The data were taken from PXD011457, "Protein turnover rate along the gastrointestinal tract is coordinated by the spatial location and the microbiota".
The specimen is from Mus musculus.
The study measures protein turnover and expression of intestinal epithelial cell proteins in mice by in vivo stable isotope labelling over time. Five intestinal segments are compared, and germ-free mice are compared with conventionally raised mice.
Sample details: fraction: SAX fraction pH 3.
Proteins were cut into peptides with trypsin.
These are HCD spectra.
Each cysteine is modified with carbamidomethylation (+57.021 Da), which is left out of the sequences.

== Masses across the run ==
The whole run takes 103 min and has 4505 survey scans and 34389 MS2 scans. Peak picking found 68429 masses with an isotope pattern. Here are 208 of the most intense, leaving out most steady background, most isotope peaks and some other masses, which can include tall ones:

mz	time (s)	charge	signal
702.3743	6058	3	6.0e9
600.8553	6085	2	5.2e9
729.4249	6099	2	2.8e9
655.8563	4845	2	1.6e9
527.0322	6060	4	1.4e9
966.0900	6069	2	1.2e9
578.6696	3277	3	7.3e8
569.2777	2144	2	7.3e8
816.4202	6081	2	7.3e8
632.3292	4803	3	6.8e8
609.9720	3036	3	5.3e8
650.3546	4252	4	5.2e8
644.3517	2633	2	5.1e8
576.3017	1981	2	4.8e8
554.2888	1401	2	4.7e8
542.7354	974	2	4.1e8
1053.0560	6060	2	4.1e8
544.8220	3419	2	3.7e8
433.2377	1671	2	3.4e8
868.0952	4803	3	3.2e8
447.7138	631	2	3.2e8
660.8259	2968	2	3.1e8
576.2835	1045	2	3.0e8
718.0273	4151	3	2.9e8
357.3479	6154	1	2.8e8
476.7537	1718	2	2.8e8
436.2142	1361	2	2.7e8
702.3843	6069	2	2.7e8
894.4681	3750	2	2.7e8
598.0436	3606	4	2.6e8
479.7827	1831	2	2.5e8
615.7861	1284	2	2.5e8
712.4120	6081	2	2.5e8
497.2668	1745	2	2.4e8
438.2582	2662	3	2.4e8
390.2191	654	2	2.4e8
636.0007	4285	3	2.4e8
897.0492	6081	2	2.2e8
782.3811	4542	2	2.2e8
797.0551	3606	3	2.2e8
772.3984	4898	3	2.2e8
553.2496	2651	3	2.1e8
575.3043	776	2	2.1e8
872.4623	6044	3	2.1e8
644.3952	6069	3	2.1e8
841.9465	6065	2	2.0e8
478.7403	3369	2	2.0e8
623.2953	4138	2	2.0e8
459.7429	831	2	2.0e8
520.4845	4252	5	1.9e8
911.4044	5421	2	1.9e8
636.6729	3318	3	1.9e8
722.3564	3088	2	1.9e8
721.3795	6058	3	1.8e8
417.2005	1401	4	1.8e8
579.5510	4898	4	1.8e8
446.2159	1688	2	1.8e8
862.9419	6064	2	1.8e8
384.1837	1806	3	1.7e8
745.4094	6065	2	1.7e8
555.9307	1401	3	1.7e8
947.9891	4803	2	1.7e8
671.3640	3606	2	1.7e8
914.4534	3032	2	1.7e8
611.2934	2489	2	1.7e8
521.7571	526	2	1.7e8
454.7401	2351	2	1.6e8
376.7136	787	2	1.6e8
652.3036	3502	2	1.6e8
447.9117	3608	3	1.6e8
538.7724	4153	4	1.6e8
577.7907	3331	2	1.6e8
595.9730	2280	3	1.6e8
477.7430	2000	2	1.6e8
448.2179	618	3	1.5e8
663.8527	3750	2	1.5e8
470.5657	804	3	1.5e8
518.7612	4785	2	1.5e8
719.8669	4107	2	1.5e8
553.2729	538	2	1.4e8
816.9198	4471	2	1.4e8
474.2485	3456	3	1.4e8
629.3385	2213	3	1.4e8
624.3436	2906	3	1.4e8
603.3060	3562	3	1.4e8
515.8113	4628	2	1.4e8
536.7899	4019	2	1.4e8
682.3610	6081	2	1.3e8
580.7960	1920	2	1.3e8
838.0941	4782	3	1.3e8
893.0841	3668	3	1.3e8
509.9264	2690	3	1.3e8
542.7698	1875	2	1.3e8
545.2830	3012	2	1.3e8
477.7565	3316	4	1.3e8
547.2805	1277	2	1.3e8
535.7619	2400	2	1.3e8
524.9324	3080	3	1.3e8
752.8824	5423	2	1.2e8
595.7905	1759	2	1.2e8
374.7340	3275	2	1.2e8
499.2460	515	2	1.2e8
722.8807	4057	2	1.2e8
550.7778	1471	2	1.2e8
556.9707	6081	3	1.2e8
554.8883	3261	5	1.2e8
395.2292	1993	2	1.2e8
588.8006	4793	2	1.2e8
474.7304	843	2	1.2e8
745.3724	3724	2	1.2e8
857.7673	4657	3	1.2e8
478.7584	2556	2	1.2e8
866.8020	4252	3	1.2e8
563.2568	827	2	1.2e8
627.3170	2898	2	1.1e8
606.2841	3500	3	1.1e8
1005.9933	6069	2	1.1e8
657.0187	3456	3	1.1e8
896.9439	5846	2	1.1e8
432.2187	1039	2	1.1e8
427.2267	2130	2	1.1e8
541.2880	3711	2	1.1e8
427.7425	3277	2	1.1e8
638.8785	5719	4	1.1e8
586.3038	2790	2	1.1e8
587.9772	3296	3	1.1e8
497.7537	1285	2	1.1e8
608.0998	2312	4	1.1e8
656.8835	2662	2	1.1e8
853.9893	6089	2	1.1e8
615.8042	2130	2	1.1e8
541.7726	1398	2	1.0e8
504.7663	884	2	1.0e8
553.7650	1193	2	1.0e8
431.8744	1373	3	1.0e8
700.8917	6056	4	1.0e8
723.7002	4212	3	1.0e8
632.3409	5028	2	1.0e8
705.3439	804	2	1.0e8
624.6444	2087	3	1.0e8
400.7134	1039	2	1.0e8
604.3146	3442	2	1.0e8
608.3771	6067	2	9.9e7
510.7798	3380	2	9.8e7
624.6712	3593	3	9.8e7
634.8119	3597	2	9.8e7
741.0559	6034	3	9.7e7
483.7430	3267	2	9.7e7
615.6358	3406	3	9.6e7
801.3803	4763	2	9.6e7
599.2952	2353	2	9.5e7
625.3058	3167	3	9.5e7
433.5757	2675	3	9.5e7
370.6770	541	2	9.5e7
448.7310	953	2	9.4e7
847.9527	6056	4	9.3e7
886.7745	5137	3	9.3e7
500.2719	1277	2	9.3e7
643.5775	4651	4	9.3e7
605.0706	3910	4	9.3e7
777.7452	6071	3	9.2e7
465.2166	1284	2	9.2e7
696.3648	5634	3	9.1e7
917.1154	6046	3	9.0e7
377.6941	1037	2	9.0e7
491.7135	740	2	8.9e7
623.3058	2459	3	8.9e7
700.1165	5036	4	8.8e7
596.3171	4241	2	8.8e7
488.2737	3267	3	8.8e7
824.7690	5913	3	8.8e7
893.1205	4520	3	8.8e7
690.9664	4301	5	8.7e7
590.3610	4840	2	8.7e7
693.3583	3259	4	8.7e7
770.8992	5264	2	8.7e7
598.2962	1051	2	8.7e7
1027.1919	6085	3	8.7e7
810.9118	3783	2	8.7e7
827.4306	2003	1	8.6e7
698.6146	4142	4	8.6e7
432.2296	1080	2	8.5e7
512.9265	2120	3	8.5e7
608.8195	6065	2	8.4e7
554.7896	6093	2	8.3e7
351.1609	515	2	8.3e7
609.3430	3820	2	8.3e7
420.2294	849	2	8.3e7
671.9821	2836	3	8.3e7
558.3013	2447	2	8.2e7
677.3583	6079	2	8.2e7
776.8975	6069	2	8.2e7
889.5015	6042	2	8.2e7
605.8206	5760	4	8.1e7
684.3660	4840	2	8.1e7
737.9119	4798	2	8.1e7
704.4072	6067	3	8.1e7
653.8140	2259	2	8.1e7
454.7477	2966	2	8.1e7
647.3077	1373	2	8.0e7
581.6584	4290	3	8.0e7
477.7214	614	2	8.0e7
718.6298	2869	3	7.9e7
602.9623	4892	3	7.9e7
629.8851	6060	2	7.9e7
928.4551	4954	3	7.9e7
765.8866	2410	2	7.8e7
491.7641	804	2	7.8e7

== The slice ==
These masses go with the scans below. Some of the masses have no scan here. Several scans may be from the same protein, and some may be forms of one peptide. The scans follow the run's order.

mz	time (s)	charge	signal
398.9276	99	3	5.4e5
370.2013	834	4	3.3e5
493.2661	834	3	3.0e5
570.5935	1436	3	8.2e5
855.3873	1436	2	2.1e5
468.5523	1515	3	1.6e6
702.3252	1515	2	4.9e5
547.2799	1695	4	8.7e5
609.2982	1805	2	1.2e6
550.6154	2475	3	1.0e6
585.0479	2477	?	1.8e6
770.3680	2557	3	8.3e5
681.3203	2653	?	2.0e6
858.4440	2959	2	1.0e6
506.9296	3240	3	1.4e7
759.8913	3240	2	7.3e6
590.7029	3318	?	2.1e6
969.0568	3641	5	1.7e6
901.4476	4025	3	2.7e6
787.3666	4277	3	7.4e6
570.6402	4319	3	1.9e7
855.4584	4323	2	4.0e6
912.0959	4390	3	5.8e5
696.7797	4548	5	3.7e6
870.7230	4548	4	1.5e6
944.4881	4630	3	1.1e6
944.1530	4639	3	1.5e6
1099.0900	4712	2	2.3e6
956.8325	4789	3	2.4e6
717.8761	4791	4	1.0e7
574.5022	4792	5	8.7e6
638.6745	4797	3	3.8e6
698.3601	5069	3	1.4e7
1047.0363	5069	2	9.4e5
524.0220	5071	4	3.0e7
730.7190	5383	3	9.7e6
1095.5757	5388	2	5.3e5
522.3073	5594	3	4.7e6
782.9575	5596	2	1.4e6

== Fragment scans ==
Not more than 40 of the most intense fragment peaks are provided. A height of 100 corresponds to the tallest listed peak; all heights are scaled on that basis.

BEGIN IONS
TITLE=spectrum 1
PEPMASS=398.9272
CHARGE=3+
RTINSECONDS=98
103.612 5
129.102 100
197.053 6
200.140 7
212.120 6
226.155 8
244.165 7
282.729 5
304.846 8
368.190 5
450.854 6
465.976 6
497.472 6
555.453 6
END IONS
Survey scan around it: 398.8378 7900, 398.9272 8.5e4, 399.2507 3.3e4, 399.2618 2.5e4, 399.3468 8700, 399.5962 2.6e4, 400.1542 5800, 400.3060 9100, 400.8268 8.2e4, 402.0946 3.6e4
Assignment: unknown

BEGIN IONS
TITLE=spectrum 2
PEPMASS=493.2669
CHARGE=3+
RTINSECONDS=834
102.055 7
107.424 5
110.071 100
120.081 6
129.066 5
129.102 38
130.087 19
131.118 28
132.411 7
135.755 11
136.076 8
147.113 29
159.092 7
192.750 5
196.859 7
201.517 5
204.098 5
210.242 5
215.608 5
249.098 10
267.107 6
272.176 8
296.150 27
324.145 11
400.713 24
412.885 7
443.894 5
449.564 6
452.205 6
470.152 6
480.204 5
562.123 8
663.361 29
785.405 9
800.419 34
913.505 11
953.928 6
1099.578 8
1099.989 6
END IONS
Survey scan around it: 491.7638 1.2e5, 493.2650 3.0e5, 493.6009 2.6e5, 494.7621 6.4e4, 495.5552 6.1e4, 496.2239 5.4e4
Assignment: LQHWIHSCLRK - 0.99
What each peak is: y1+ +K at 147.113 | y5+ at 663.361 | y6+ +H at 800.419 | y6++ at 400.713 | y7+ +I at 913.505 | y8+ +W at 1099.578 | y9+++ +H at 412.885 | y1-H2O+ at 129.102 | y1-NH3+ at 130.087 | int. HW-CO at 296.150 | int. HW at 324.145 | int. QHW at 452.205 | Imm-H at 110.071 | Imm-W at 159.092

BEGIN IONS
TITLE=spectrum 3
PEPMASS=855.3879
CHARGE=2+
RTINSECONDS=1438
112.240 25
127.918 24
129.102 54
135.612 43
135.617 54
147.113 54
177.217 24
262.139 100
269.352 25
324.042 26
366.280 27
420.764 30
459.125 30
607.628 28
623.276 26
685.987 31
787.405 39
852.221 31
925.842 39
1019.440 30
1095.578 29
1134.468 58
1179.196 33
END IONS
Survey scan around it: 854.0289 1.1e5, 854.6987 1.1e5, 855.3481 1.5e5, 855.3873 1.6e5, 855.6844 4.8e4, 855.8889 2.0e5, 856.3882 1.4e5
Assignment: DTMARSEDLDNSIDK - 0.90
What each peak is: y1+ +K at 147.113 | y2+ +D at 262.139 | b9+ at 1019.440 | b10+ +D at 1134.468 | y1-H2O+ at 129.102

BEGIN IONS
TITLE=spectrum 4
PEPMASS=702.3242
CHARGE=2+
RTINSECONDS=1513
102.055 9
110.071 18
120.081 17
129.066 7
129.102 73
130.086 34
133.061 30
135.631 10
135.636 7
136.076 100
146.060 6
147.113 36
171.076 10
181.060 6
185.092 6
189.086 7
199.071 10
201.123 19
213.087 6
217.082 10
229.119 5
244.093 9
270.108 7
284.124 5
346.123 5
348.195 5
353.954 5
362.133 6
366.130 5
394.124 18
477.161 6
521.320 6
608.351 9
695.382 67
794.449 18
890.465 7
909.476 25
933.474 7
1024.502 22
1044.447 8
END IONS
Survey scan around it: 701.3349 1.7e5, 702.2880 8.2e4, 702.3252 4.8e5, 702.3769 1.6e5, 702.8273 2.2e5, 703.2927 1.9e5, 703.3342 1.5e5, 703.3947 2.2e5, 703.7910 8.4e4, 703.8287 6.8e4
Assignment: ESYDDVSSFRAK - 0.99
What each peak is: y1+ +K at 147.113 | y4+ +FRA at 521.320 | y5+ +S at 608.351 | y6+ +S at 695.382 | y6++ at 348.195 | y7+ +V at 794.449 | y8+ +D at 909.476 | y9+ +D at 1024.502 | b2+ +ES at 217.082 | y1-H2O+ at 129.102 | y1-NH3+ at 130.086 | y2-NH3+ at 201.123 | b2-H2O+ at 199.071 | b3-H2O+ at 362.133 | b4-H2O+ at 477.161 | a1+ at 102.055 | a2+ at 189.086 | int. SYD at 366.130 | int. YDD at 394.124 | Imm-F at 120.081 | Imm-Y at 136.076

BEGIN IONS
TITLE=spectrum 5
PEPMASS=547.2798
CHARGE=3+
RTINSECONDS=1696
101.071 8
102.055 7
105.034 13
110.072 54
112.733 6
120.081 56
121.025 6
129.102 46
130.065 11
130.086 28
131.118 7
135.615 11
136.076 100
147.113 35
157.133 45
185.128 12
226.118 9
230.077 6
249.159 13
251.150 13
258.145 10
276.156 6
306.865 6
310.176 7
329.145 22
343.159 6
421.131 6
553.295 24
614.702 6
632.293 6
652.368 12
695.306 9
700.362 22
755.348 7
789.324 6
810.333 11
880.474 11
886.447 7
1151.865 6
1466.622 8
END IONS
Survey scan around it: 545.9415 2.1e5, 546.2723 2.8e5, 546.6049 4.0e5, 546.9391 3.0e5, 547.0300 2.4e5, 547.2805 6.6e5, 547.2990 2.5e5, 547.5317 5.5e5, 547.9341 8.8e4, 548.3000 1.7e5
Assignment: none found

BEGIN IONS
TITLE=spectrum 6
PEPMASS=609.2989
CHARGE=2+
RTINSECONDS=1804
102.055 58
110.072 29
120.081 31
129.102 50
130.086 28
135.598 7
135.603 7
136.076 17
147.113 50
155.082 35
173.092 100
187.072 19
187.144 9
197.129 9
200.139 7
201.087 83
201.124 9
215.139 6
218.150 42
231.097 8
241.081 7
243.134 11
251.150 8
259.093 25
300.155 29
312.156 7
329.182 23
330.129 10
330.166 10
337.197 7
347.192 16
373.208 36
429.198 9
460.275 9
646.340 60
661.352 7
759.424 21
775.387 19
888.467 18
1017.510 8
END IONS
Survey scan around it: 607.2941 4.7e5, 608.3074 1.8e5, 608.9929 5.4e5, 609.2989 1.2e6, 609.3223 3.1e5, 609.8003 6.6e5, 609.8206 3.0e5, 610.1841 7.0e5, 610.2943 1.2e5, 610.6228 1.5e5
Assignment: AEEELGELEAK - 0.99
What each peak is: y1+ +K at 147.113 | y2+ +A at 218.150 | y3+ +E at 347.192 | y4+ +L at 460.275 | y6+ +GE at 646.340 | y7+ +L at 759.424 | y8+ +E at 888.467 | y9+ +E at 1017.510 | b2+ +AE at 201.087 | b3+ +E at 330.129 | y1-H2O+ at 129.102 | y1-NH3+ at 130.086 | y2-H2O+ at 200.139 | y2-NH3+ at 201.124 | y3-H2O+ at 329.182 | y3-NH3+ at 330.166 | a2+ at 173.092 | int. GE at 187.072 | int. EL-CO at 215.139 | int. EE-CO at 231.097 | int. EE-H2O at 241.081 | int. EL at 243.134 | int. EE at 259.093 | int. ELG at 300.155 | int. EELG at 429.198 | Imm-E at 102.055

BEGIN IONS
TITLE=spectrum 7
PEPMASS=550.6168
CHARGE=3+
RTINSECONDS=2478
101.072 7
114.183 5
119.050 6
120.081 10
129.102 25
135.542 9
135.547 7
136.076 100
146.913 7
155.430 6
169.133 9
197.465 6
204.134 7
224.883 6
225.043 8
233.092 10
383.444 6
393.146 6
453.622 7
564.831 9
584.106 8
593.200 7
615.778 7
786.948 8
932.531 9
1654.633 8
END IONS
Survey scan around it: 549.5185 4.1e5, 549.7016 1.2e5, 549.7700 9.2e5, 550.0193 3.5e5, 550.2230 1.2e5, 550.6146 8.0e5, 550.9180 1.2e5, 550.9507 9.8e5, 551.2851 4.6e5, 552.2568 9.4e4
Assignment: YNDEPVQIRVTMGK - 0.90
What each peak is: y2+ +GK at 204.134 | y8+ at 932.531 | y10++ +PV at 564.831 | b3+ +YND at 393.146 | y1-H2O+ at 129.102 | Imm-Q at 101.072 | Imm-Y at 136.076

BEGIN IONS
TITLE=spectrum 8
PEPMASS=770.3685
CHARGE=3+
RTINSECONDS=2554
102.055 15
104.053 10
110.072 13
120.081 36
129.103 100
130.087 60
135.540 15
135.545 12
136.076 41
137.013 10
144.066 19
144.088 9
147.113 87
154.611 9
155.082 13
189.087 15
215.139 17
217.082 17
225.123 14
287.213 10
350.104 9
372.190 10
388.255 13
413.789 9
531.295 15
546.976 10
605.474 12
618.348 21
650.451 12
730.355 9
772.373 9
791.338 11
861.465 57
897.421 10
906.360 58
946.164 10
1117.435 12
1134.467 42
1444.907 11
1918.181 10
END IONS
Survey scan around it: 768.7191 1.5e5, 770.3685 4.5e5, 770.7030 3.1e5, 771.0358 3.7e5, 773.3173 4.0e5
Compared with scan 3, this peptide measures about 599.32 Da heavier. The peaks in common include that scan's b10+ and y1+. Moved by the same mass: that scan's y2+ to 861.465 (y8+ here).
Assignment: DTMARSEDLDNSIDKTEAGIK - 0.90
What each peak is: y1+ +K at 147.113 | y4+ +AGI at 388.255 | y6+ +TE at 618.348 | y8+ +DK at 861.465 | y10++ +SI at 531.295 | b2+ +DT at 217.082 | b7+ at 791.338 | b8+ +D at 906.360 | b10+ +LD at 1134.467 | y1-H2O+ at 129.103 | y1-NH3+ at 130.087 | b10-NH3+ at 1117.435 | a2+ at 189.087 | Imm-E at 102.055 | Imm-M at 104.053

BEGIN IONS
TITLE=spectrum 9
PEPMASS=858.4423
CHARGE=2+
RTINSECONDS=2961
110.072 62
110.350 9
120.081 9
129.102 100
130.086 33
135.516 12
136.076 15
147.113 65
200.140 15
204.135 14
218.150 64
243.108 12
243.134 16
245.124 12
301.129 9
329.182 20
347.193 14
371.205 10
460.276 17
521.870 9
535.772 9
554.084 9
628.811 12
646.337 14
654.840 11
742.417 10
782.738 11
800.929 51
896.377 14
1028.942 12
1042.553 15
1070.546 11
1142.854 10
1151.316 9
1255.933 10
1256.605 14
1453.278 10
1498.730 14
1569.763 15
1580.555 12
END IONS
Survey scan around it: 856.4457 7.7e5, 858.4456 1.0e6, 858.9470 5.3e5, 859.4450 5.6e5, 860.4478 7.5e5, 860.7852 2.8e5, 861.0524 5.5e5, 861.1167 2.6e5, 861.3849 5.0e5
Relative to scan 6, this peptide measures about 498.29 Da heavier. Shared peaks include scan 6's y1+, y2+, y3+, y4+ and y6+.
Assignment: DVRKAEEELGELEAK - 0.99
What each peak is: y1+ +K at 147.113 | y2+ +A at 218.150 | y3+ +E at 347.193 | y4+ +L at 460.276 | y6+ +GE at 646.337 | y14++ at 800.929 | b3+ +DVR at 371.205 | b9+ at 1070.546 | b9++ at 535.772 | b11+ +GE at 1256.605 | b11++ at 628.811 | b13+ +LE at 1498.730 | b14+ +A at 1569.763 | y1-H2O+ at 129.102 | y1-NH3+ at 130.086 | y2-H2O+ at 200.140 | y3-H2O+ at 329.182 | a9+ at 1042.553 | int. EL at 243.134

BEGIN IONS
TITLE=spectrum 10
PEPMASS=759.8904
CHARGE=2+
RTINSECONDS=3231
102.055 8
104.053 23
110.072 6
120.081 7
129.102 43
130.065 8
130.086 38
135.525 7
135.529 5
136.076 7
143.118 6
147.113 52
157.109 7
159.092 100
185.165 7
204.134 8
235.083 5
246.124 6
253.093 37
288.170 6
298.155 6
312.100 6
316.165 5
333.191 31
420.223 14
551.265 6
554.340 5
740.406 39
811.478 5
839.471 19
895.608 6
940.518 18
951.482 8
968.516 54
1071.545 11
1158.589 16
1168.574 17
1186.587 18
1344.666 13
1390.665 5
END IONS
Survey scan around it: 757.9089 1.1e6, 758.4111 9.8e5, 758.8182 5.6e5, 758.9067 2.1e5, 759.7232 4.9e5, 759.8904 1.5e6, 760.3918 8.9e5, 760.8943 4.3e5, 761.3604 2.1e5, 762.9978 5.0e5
Assignment: RNVLAGEVEMSWK - 0.99
What each peak is: y1+ +K at 147.113 | y2+ +W at 333.191 | y3+ +S at 420.223 | y4+ +M at 551.265 | b5+ at 554.340 | b7+ +GE at 740.406 | b8+ +V at 839.471 | b9+ +E at 968.516 | b11+ +MS at 1186.587 | y1-H2O+ at 129.102 | y1-NH3+ at 130.086 | y2-NH3+ at 316.165 | y12-H2O+ at 1344.666 | b9-NH3+ at 951.482 | b11-H2O+ at 1168.574 | a8+ at 811.478 | a9+ at 940.518 | a11+ at 1158.589 | Imm-E at 102.055 | Imm-M at 104.053 | Imm-W at 159.092

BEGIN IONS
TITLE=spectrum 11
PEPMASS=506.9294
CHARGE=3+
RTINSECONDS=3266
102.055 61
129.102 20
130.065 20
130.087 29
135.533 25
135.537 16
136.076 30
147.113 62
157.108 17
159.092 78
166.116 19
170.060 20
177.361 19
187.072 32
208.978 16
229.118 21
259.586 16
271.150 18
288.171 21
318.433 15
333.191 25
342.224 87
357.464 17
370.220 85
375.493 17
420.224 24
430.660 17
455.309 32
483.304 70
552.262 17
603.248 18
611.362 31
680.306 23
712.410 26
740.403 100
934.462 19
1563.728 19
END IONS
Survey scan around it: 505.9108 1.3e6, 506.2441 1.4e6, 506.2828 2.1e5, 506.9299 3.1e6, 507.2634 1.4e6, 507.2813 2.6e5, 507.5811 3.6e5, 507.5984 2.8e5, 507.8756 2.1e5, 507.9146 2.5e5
The same neutral mass as scan 10, in a different charge state. Shared peaks include scan 10's b7+, y1+, y2+ and y3+.
Assignment: RNVLAGEVEMSWK - 0.99
What each peak is: y1+ +K at 147.113 | y2+ +W at 333.191 | y3+ +S at 420.224 | y5+ +EM at 680.306 | b2+ +RN at 271.150 | b3+ +V at 370.220 | b4+ +L at 483.304 | b6+ +AG at 611.362 | b7+ +E at 740.403 | y1-H2O+ at 129.102 | y1-NH3+ at 130.087 | a3+ at 342.224 | a4+ at 455.309 | a7+ at 712.410 | int. GE at 187.072 | int. EV at 229.118 | Imm-E at 102.055 | Imm-W at 159.092

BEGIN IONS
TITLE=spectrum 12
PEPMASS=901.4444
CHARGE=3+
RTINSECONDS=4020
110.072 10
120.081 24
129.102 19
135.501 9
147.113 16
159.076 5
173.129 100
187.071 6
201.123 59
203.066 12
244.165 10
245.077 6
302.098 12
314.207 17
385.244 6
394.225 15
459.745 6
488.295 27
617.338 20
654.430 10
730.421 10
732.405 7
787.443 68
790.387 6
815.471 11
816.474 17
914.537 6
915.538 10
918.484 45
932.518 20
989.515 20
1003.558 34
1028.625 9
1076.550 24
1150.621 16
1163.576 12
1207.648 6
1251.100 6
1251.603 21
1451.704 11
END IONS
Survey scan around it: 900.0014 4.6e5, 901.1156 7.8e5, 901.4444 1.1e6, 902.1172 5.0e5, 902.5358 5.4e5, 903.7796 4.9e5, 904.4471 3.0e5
Assignment: TVLAIRYDAFGEDSSSAMGIENRAK isolated at M+1 - 0.99
What each peak is: y1+ +K at 147.113 | y4+ +NRA at 488.295 | y5+ +E at 617.338 | y6+ +I at 730.421 | y7+ +G at 787.443 | y7++ at 394.225 | y8+ +M at 918.484 | y8++ at 459.745 | y9+ +A at 989.515 | y10+ +S at 1076.550 | y11+ +S at 1163.576 | y23++ at 1251.100 | b2+ +TV at 201.123 | b3+ +L at 314.207 | b4+ +A at 385.244 | b6+ +IR at 654.430 | b8+ +YD at 932.518 | b9+ +A at 1003.558 | b10+ +F at 1150.621 | b11+ +G at 1207.648 | b13+ +ED at 1451.704 | y1-H2O+ at 129.102 | a2+ at 173.129 | int. SA at 159.076 | int. DA at 187.071 | int. DS at 203.066 | int. ED at 245.077 | int. GED at 302.098 | Imm-F at 120.081 | y23++ 13C at 1251.603

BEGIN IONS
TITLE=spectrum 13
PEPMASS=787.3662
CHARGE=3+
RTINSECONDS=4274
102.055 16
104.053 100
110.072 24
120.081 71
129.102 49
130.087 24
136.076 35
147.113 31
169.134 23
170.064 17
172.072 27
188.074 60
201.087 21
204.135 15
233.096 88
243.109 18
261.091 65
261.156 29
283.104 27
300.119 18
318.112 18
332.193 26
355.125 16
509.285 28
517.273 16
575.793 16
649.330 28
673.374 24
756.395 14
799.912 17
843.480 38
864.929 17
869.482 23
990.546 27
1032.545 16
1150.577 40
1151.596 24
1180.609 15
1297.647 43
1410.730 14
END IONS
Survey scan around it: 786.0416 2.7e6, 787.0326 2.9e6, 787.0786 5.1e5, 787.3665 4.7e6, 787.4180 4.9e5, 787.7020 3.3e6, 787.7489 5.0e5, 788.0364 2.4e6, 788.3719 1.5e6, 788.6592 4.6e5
Assignment: MEGNAEESTLFCFAVRGQAGGK isolated at M+1 - 0.99
What each peak is: y1+ +K at 147.113 | y2+ +G at 204.135 | y3+ +G at 261.156 | y4+ +A at 332.193 | y6+ +GQ at 517.273 | y7+ +R at 673.374 | y9+ +AV at 843.480 | y10+ +F at 990.546 | y11+ +C at 1150.577 | y11++ at 575.793 | y12+ +F at 1297.647 | y12++ at 649.330 | y13+ +L at 1410.730 | y14++ +T at 756.395 | y15++ +S at 799.912 | b2+ +ME at 261.091 | b3+ +G at 318.112 | y1-H2O+ at 129.102 | y1-NH3+ at 130.087 | a2+ at 233.096 | int. GN at 172.072 | int. AE at 201.087 | int. GNA at 243.109 | Imm-E at 102.055 | Imm-M at 104.053 | Imm-F at 120.081

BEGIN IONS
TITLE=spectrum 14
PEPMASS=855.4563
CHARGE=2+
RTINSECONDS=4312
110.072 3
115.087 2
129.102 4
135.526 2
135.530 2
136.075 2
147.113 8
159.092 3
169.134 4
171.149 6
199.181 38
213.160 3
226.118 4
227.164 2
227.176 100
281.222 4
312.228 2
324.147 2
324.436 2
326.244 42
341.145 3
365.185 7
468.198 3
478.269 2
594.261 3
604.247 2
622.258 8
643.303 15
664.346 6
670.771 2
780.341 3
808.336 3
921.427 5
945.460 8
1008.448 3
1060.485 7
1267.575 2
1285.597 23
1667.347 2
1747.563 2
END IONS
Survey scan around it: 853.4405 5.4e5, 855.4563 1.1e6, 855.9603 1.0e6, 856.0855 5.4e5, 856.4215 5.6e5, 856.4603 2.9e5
Assignment: LLVVPQDGSHWLSMK - 0.99
What each peak is: y1+ +K at 147.113 | y3+ +SM at 365.185 | y4+ +L at 478.269 | y5+ +W at 664.346 | y8+ +GSH at 945.460 | y9+ +D at 1060.485 | y11+ +PQ at 1285.597 | y11++ at 643.303 | b2+ +LL at 227.176 | b3+ +V at 326.244 | y1-H2O+ at 129.102 | a2+ at 199.181 | int. LV at 213.160 | int. PQ at 226.118 | int. LVV at 312.228 | int. HW at 324.147 | int. PQD at 341.145 | int. GSHW at 468.198 | int. PQDGSH at 622.258 | Imm-H at 110.072 | Imm-W at 159.092

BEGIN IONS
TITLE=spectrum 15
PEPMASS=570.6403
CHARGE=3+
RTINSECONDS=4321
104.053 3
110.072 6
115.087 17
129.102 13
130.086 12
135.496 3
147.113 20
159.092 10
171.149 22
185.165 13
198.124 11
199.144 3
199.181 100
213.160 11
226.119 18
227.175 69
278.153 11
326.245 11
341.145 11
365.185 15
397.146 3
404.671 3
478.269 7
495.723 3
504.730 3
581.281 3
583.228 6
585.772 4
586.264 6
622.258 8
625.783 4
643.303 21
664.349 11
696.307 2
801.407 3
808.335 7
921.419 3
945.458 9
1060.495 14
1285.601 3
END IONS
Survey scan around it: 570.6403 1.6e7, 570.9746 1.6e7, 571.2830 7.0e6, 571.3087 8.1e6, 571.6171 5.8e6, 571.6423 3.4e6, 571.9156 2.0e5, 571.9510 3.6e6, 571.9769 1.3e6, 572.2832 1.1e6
The same neutral mass as scan 14, in a different charge state and at about the same time. The peaks in common include that scan's y1+, y3+, y4+, y5+, y8+, y9+, y11+ and y11++.
Assignment: LLVVPQDGSHWLSMK - 0.99
What each peak is: y1+ +K at 147.113 | y2+ +M at 278.153 | y3+ +S at 365.185 | y4+ +L at 478.269 | y5+ +W at 664.349 | y6+ +H at 801.407 | y8+ +GS at 945.458 | y9+ +D at 1060.495 | y11+ +PQ at 1285.601 | y11++ at 643.303 | b2+ +LL at 227.175 | b3+ +V at 326.245 | y1-H2O+ at 129.102 | y1-NH3+ at 130.086 | y10-H2O++ at 585.772 | y10-NH3++ at 586.264 | a2+ at 199.181 | int. VV-CO at 171.149 | int. LV-CO at 185.165 | int. PQ-CO at 198.124 | int. VV at 199.144 | int. LV at 213.160 | int. PQ at 226.119 | int. PQD at 341.145 | int. DGSH at 397.146 | int. PQDGSH at 622.258 | Imm-M at 104.053 | Imm-H at 110.072 | Imm-W at 159.092

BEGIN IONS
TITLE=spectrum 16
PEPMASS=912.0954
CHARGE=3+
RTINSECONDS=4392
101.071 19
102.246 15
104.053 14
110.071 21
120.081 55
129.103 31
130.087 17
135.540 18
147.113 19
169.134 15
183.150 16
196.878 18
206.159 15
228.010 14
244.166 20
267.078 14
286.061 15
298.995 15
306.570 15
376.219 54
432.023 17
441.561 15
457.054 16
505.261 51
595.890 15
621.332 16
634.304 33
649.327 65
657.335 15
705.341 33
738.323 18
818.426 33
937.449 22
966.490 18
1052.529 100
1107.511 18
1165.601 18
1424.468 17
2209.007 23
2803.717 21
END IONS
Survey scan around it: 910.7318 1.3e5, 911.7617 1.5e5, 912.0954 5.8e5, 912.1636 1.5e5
Assignment: SERYIGTEGGGMDQSISFLAEEGTAK isolated at M+1 - 0.90
What each peak is: y1+ +K at 147.113 | y4+ +GTA at 376.219 | y5+ +E at 505.261 | y6+ +E at 634.304 | y7+ +A at 705.341 | y8+ +L at 818.426 | y10+ +SF at 1052.529 | y11+ +I at 1165.601 | b5+ at 649.327 | b11+ at 1107.511 | y1-H2O+ at 129.103 | y1-NH3+ at 130.087 | a5+ at 621.332 | Imm-Q at 101.071 | Imm-M at 104.053 | Imm-F at 120.081

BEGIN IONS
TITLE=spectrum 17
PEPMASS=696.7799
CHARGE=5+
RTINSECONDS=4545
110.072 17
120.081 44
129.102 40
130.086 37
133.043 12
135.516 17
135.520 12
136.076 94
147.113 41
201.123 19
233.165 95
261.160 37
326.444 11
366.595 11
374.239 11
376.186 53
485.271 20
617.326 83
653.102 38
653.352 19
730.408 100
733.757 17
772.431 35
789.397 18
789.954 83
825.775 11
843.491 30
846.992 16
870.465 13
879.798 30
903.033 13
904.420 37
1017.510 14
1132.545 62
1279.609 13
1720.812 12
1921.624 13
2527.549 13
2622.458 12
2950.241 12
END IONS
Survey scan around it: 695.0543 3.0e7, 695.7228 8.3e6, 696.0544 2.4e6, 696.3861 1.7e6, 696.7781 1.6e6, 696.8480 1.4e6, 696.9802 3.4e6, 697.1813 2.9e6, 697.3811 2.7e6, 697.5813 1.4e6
Assignment: LVVREVATRPLTQDLLKHEDCYILDQGGLK - 0.90
What each peak is: y1+ +K at 147.113 | y4+ +GGL at 374.239 | y6+ +DQ at 617.326 | y7+ +L at 730.408 | y8+ +I at 843.491 | b14++ at 789.954 | b16++ +LL at 903.033 | b19+++ +KHE at 733.757 | b22+++ +DCY at 879.798 | y1-H2O+ at 129.102 | y1-NH3+ at 130.086 | y5-NH3+ at 485.271 | Imm-H at 110.072 | Imm-C(cam) at 133.043 | Imm-Y at 136.076

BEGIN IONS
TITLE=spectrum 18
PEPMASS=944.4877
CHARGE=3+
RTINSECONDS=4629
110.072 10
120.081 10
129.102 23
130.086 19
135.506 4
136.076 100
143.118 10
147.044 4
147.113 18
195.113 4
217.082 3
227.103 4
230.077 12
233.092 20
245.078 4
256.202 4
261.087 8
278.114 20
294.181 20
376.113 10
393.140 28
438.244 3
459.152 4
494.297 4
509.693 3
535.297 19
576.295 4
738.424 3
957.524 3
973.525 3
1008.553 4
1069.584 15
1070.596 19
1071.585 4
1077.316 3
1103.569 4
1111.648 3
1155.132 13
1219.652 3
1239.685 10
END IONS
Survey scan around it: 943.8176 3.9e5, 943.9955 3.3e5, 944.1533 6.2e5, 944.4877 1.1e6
Assignment: YNDEPVQIRVTMGKEPPHLMSIFK isolated at M+2 - 0.50; else YNDEPVQ[Deamidated]IRVTMGKEPPHLMSIFK isolated at M+1 - 0.35
What each peak is (best match): y1+ +K at 147.113 | y2+ +F at 294.181 | y4+ +SI at 494.297 | y6+ +LM at 738.424 | y7++ +H at 438.244 | y9+ +PP at 1069.584 | y9++ at 535.297 | b2+ +YN at 278.114 | b3+ +D at 393.140 | y1-H2O+ at 129.102 | y1-NH3+ at 130.086 | b2-NH3+ at 261.087 | b3-NH3+ at 376.113 | int. PP at 195.113 | int. DE-CO at 217.082 | int. EP at 227.103 | int. ND at 230.077 | int. DE at 245.078 | int. PPHLM at 576.295 | Imm-H at 110.072 | Imm-F at 120.081 | Imm-Y at 136.076 | y9+ 13C at 1070.596

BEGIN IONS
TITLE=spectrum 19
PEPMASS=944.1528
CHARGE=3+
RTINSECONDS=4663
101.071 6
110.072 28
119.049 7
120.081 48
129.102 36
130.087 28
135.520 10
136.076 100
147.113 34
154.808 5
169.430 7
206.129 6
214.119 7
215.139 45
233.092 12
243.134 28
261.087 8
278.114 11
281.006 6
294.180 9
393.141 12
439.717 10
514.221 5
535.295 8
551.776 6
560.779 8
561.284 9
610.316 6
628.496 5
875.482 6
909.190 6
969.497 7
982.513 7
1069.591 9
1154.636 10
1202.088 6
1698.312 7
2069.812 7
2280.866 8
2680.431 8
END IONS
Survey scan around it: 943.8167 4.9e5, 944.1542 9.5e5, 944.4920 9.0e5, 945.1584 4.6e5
Assignment: YNDEPVQIRVTMGKEPPHLMSIFK isolated at M+1 - 0.90
What each peak is: y1+ +K at 147.113 | y2+ +F at 294.180 | y7+ at 875.482 | y9+ +PP at 1069.591 | y9++ at 535.295 | y20++ at 1154.636 | b2+ +YN at 278.114 | b3+ +D at 393.141 | y1-H2O+ at 129.102 | y1-NH3+ at 130.087 | b2-NH3+ at 261.087 | Imm-Q at 101.071 | Imm-H at 110.072 | Imm-F at 120.081 | Imm-Y at 136.076

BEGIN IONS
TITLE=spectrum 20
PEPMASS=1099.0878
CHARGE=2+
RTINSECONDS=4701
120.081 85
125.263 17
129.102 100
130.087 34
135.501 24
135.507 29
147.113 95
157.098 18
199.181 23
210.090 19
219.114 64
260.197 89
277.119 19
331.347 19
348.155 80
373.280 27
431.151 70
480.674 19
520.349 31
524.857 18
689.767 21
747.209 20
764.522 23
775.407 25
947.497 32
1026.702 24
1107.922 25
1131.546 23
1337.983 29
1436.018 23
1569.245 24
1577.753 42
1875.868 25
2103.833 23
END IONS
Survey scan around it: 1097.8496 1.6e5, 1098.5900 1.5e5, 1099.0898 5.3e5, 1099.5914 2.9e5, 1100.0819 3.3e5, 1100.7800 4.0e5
Assignment: AFEVTARATSLNSNDVFILK isolated at M+1 - 0.90
What each peak is: y1+ +K at 147.113 | y2+ +L at 260.197 | y3+ +I at 373.280 | y4+ +F at 520.349 | b2+ +AF at 219.114 | b3+ +E at 348.155 | b7+ at 775.407 | b9+ +AT at 947.497 | b15+ at 1577.753 | y1-H2O+ at 129.102 | y1-NH3+ at 130.087 | int. FE at 277.119 | int. NSND at 431.151 | Imm-F at 120.081

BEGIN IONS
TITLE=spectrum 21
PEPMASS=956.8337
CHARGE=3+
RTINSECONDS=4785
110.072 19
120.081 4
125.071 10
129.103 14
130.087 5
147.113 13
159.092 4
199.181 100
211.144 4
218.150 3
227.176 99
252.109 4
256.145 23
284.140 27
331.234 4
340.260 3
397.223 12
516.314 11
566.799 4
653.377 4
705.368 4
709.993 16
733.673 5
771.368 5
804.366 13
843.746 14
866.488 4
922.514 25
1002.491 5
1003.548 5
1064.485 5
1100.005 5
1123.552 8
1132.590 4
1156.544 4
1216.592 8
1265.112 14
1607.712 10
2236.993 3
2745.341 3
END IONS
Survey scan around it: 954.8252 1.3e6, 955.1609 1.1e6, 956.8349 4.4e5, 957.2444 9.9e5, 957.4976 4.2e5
Assignment: LLLPWLEARIHEGCEEPATHNALAK - 0.90
What each peak is: y1+ +K at 147.113 | y2+ +A at 218.150 | y3+ +L at 331.234 | y5+ +NA at 516.314 | y6+ +H at 653.377 | y9+ +PAT at 922.514 | y18++ at 1002.491 | y20++ +LE at 1123.552 | y21++ +W at 1216.592 | y22++ +P at 1265.112 | y22+++ at 843.746 | b2+ +LL at 227.176 | b3+ +L at 340.260 | y1-H2O+ at 129.103 | y1-NH3+ at 130.087 | a2+ at 199.181 | int. LP at 211.144 | int. HN at 252.109 | int. PW-CO at 256.145 | int. PW at 284.140 | int. LPW at 397.223 | Imm-H at 110.072 | Imm-W at 159.092

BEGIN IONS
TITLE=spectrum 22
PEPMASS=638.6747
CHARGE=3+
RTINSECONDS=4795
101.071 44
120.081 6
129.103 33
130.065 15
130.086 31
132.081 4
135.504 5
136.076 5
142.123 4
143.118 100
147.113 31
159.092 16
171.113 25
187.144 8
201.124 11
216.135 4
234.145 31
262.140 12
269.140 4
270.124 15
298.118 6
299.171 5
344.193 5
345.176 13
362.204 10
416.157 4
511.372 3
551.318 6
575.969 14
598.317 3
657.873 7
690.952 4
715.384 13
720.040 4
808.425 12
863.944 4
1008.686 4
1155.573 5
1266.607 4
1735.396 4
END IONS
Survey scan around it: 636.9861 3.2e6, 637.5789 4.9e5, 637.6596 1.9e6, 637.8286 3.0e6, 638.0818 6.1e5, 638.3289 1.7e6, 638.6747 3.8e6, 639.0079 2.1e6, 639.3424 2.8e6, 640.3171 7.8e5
Assignment: GLQWDNVLRLEEVQSK - 0.99
What each peak is: y1+ +K at 147.113 | y2+ +S at 234.145 | y3+ +Q at 362.204 | y9++ at 551.318 | y11++ +NV at 657.873 | y12++ +D at 715.384 | y13++ +W at 808.425 | b2+ +GL at 171.113 | b3+ +Q at 299.171 | y1-H2O+ at 129.103 | y1-NH3+ at 130.086 | y2-H2O+ at 216.135 | y3-H2O+ at 344.193 | y3-NH3+ at 345.176 | y14-NH3++ at 863.944 | a2+ at 143.118 | int. WDN at 416.157 | Imm-Q at 101.071 | Imm-W at 159.092

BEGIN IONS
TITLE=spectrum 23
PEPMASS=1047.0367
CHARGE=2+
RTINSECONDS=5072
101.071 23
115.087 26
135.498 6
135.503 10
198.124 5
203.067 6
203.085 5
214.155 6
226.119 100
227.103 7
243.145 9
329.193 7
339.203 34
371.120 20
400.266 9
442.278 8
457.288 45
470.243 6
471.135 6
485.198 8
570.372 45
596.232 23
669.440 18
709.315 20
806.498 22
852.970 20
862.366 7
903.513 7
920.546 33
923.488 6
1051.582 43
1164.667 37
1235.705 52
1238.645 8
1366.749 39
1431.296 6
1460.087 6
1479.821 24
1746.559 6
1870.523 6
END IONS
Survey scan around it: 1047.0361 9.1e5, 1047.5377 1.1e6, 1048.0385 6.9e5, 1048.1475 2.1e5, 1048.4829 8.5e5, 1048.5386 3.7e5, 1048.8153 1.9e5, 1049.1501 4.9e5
Assignment: EGDSPQLMAIMNHVLGPRK - 0.99
What each peak is: y3+ +PRK at 400.266 | y4+ +G at 457.288 | y5+ +L at 570.372 | y6+ +V at 669.440 | y7+ +H at 806.498 | y8+ +N at 920.546 | y9+ +M at 1051.582 | y10+ +I at 1164.667 | y11+ +A at 1235.705 | y12+ +M at 1366.749 | y13+ +L at 1479.821 | y15++ +PQ at 852.970 | y8-NH3+ at 903.513 | b4-H2O+ at 371.120 | b6-H2O+ at 596.232 | b7-H2O+ at 709.315 | int. PQ-CO at 198.124 | int. DS at 203.067 | int. MA at 203.085 | int. PQ at 226.119 | int. PQL at 339.203 | int. PQLM at 470.243 | Imm-Q at 101.071

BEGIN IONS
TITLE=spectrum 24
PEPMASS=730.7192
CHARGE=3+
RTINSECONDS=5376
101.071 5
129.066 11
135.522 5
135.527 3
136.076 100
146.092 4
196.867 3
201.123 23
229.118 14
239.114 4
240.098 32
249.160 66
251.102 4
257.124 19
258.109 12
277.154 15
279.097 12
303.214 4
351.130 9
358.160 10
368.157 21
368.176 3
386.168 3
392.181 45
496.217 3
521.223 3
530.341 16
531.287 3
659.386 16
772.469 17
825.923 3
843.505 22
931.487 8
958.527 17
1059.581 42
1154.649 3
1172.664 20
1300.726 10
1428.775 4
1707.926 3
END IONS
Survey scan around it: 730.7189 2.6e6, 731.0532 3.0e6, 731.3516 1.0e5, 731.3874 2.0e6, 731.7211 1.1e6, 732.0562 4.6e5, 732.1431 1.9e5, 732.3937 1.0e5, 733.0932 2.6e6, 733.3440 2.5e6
Assignment: LYDIEQQQITDALENIRK - 0.99
What each peak is: y2+ +RK at 303.214 | y4+ +NI at 530.341 | y5+ +E at 659.386 | y6+ +L at 772.469 | y7+ +A at 843.505 | y8+ +D at 958.527 | y9+ +T at 1059.581 | y10+ +I at 1172.664 | y11+ +Q at 1300.726 | y12+ +Q at 1428.775 | b2+ +LY at 277.154 | b3+ +D at 392.181 | y10-H2O+ at 1154.649 | a2+ at 249.160 | int. DI-CO at 201.123 | int. DI at 229.118 | int. EQ-H2O at 240.098 | int. YD-CO at 251.102 | int. QQ at 257.124 | int. EQ at 258.109 | int. YD at 279.097 | int. DIE at 358.160 | int. EQQ-H2O at 368.157 | int. EQQ at 386.168 | int. YDIE at 521.223 | Imm-Q at 101.071 | Imm-Y at 136.076

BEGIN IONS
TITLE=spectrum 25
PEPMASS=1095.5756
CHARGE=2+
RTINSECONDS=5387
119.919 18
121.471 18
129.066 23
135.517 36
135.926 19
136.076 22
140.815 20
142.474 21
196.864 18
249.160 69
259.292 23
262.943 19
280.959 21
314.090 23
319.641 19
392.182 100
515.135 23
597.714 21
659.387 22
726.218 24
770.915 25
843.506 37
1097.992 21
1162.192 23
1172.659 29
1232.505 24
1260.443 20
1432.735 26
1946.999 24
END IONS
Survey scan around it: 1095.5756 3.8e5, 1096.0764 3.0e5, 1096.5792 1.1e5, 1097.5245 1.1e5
Same neutral mass as scan 24, in a different charge state and at about the same time. The peaks in common include that scan's b3+, y5+, y7+ and y10+.
Assignment: LYDIEQQQITDALENIRK - 0.60
What each peak is: y5+ at 659.387 | y7+ +AL at 843.506 | y10+ +ITD at 1172.659 | b3+ +LYD at 392.182 | a2+ at 249.160 | Imm-Y at 136.076

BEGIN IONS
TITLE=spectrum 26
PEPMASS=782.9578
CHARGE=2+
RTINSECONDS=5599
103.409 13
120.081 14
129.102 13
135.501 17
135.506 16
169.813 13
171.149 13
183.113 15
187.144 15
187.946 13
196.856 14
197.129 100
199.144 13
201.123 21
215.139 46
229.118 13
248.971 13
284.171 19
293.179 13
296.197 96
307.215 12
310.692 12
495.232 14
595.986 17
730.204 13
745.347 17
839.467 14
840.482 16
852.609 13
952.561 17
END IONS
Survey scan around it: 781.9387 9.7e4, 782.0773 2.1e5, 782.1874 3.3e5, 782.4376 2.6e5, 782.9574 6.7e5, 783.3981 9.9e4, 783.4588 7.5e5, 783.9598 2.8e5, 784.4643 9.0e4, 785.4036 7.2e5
Assignment: ITVVEALTLLNNHK - 0.90
What each peak is: y2+ +HK at 284.171 | y7+ at 839.467 | y8+ +L at 952.561 | b2+ +IT at 215.139 | y1-H2O+ at 129.102 | y4-NH3+ at 495.232 | b2-H2O+ at 197.129 | b3-H2O+ at 296.197 | a2+ at 187.144 | int. VV-CO at 171.149 | int. TV-H2O at 183.113 | int. VV at 199.144 | int. TV at 201.123 | int. VE at 229.118

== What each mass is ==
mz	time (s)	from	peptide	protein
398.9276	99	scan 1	not assigned	-
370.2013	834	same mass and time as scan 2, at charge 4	LQHWIHSCLRK	Plcd1
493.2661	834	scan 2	LQHWIHSCLRK	Plcd1
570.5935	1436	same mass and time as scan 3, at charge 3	DTMARSEDLDNSIDK	Smc3
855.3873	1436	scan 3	DTMARSEDLDNSIDK	Smc3
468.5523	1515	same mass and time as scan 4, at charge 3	ESYDDVSSFRAK	Ebna1bp2
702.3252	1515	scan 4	ESYDDVSSFRAK	Ebna1bp2
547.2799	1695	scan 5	not assigned	-
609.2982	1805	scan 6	AEEELGELEAK	Smc3
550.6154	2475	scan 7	YNDEPVQIRVTMGK	Vil1
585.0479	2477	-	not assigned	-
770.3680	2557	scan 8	DTMARSEDLDNSIDKTEAGIK	Smc3
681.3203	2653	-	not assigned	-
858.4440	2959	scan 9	DVRKAEEELGELEAK	Smc3
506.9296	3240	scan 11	RNVLAGEVEMSWK	Vil1
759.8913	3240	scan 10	RNVLAGEVEMSWK	Vil1
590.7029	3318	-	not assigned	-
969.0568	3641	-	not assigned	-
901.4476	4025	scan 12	TVLAIRYDAFGEDSSSAMGIENRAK isolated at M+1	Nop58
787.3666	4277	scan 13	MEGNAEESTLFCFAVRGQAGGK isolated at M+1	Cltc
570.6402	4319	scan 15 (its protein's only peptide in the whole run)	LLVVPQDGSHWLSMK	Ugt1a6 (rests on one peptide)
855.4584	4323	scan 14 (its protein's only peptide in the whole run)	LLVVPQDGSHWLSMK	Ugt1a6 (rests on one peptide)
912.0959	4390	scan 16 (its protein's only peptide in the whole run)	SERYIGTEGGGMDQSISFLAEEGTAK isolated at M+1	Galk2 (rests on one peptide)
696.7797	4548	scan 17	LVVREVATRPLTQDLLKHEDCYILDQGGLK	Vil1
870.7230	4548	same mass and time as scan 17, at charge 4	LVVREVATRPLTQDLLKHEDCYILDQGGLK	Vil1
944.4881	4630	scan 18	YNDEPVQIRVTMGKEPPHLMSIFK isolated at M+2 (uncertain)	Vil1
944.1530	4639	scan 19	YNDEPVQIRVTMGKEPPHLMSIFK isolated at M+1	Vil1
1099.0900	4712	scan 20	AFEVTARATSLNSNDVFILK isolated at M+1	Vil1
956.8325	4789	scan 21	LLLPWLEARIHEGCEEPATHNALAK	Cltc
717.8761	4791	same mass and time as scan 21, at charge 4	LLLPWLEARIHEGCEEPATHNALAK	Cltc
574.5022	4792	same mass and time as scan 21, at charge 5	LLLPWLEARIHEGCEEPATHNALAK	Cltc
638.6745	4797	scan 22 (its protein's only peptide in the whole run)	GLQWDNVLRLEEVQSK	Galk2 (rests on one peptide)
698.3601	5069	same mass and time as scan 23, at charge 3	EGDSPQLMAIMNHVLGPRK	Vil1
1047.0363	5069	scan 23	EGDSPQLMAIMNHVLGPRK	Vil1
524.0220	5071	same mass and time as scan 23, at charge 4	EGDSPQLMAIMNHVLGPRK	Vil1
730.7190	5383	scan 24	LYDIEQQQITDALENIRK	Cryl1
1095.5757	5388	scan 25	LYDIEQQQITDALENIRK (uncertain)	Cryl1, if the peptide is right
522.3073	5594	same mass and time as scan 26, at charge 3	ITVVEALTLLNNHK	Ndufaf4
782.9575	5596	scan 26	ITVVEALTLLNNHK	Ndufaf4

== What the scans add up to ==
- Scans 3, 6, 8 and 9: 4 peptides of Structural maintenance of chromosomes protein 3 (Smc3, Q9CW03). These scans cover residues 681-695 and 875-895 of its 1217 residues.
- Scans 7, 10, 11, 17, 18, 19, 20 and 23: 6 peptides of Villin-1 (Vil1, Q62468). These scans cover residues 146-158, 216-234, 265-294, 470-493 and 530-549 of its 827 residues.
- Scans 13 and 21: 2 peptides of Clathrin heavy chain 1 (Cltc, Q68FD5). These scans cover residues 206-227 and 857-881 of its 1675 residues.
- Scans 16 and 22: 2 peptides of N-acetylgalactosamine kinase (Galk2, Q68FH4). These scans cover residues 178-203 and 259-274 of its 458 residues.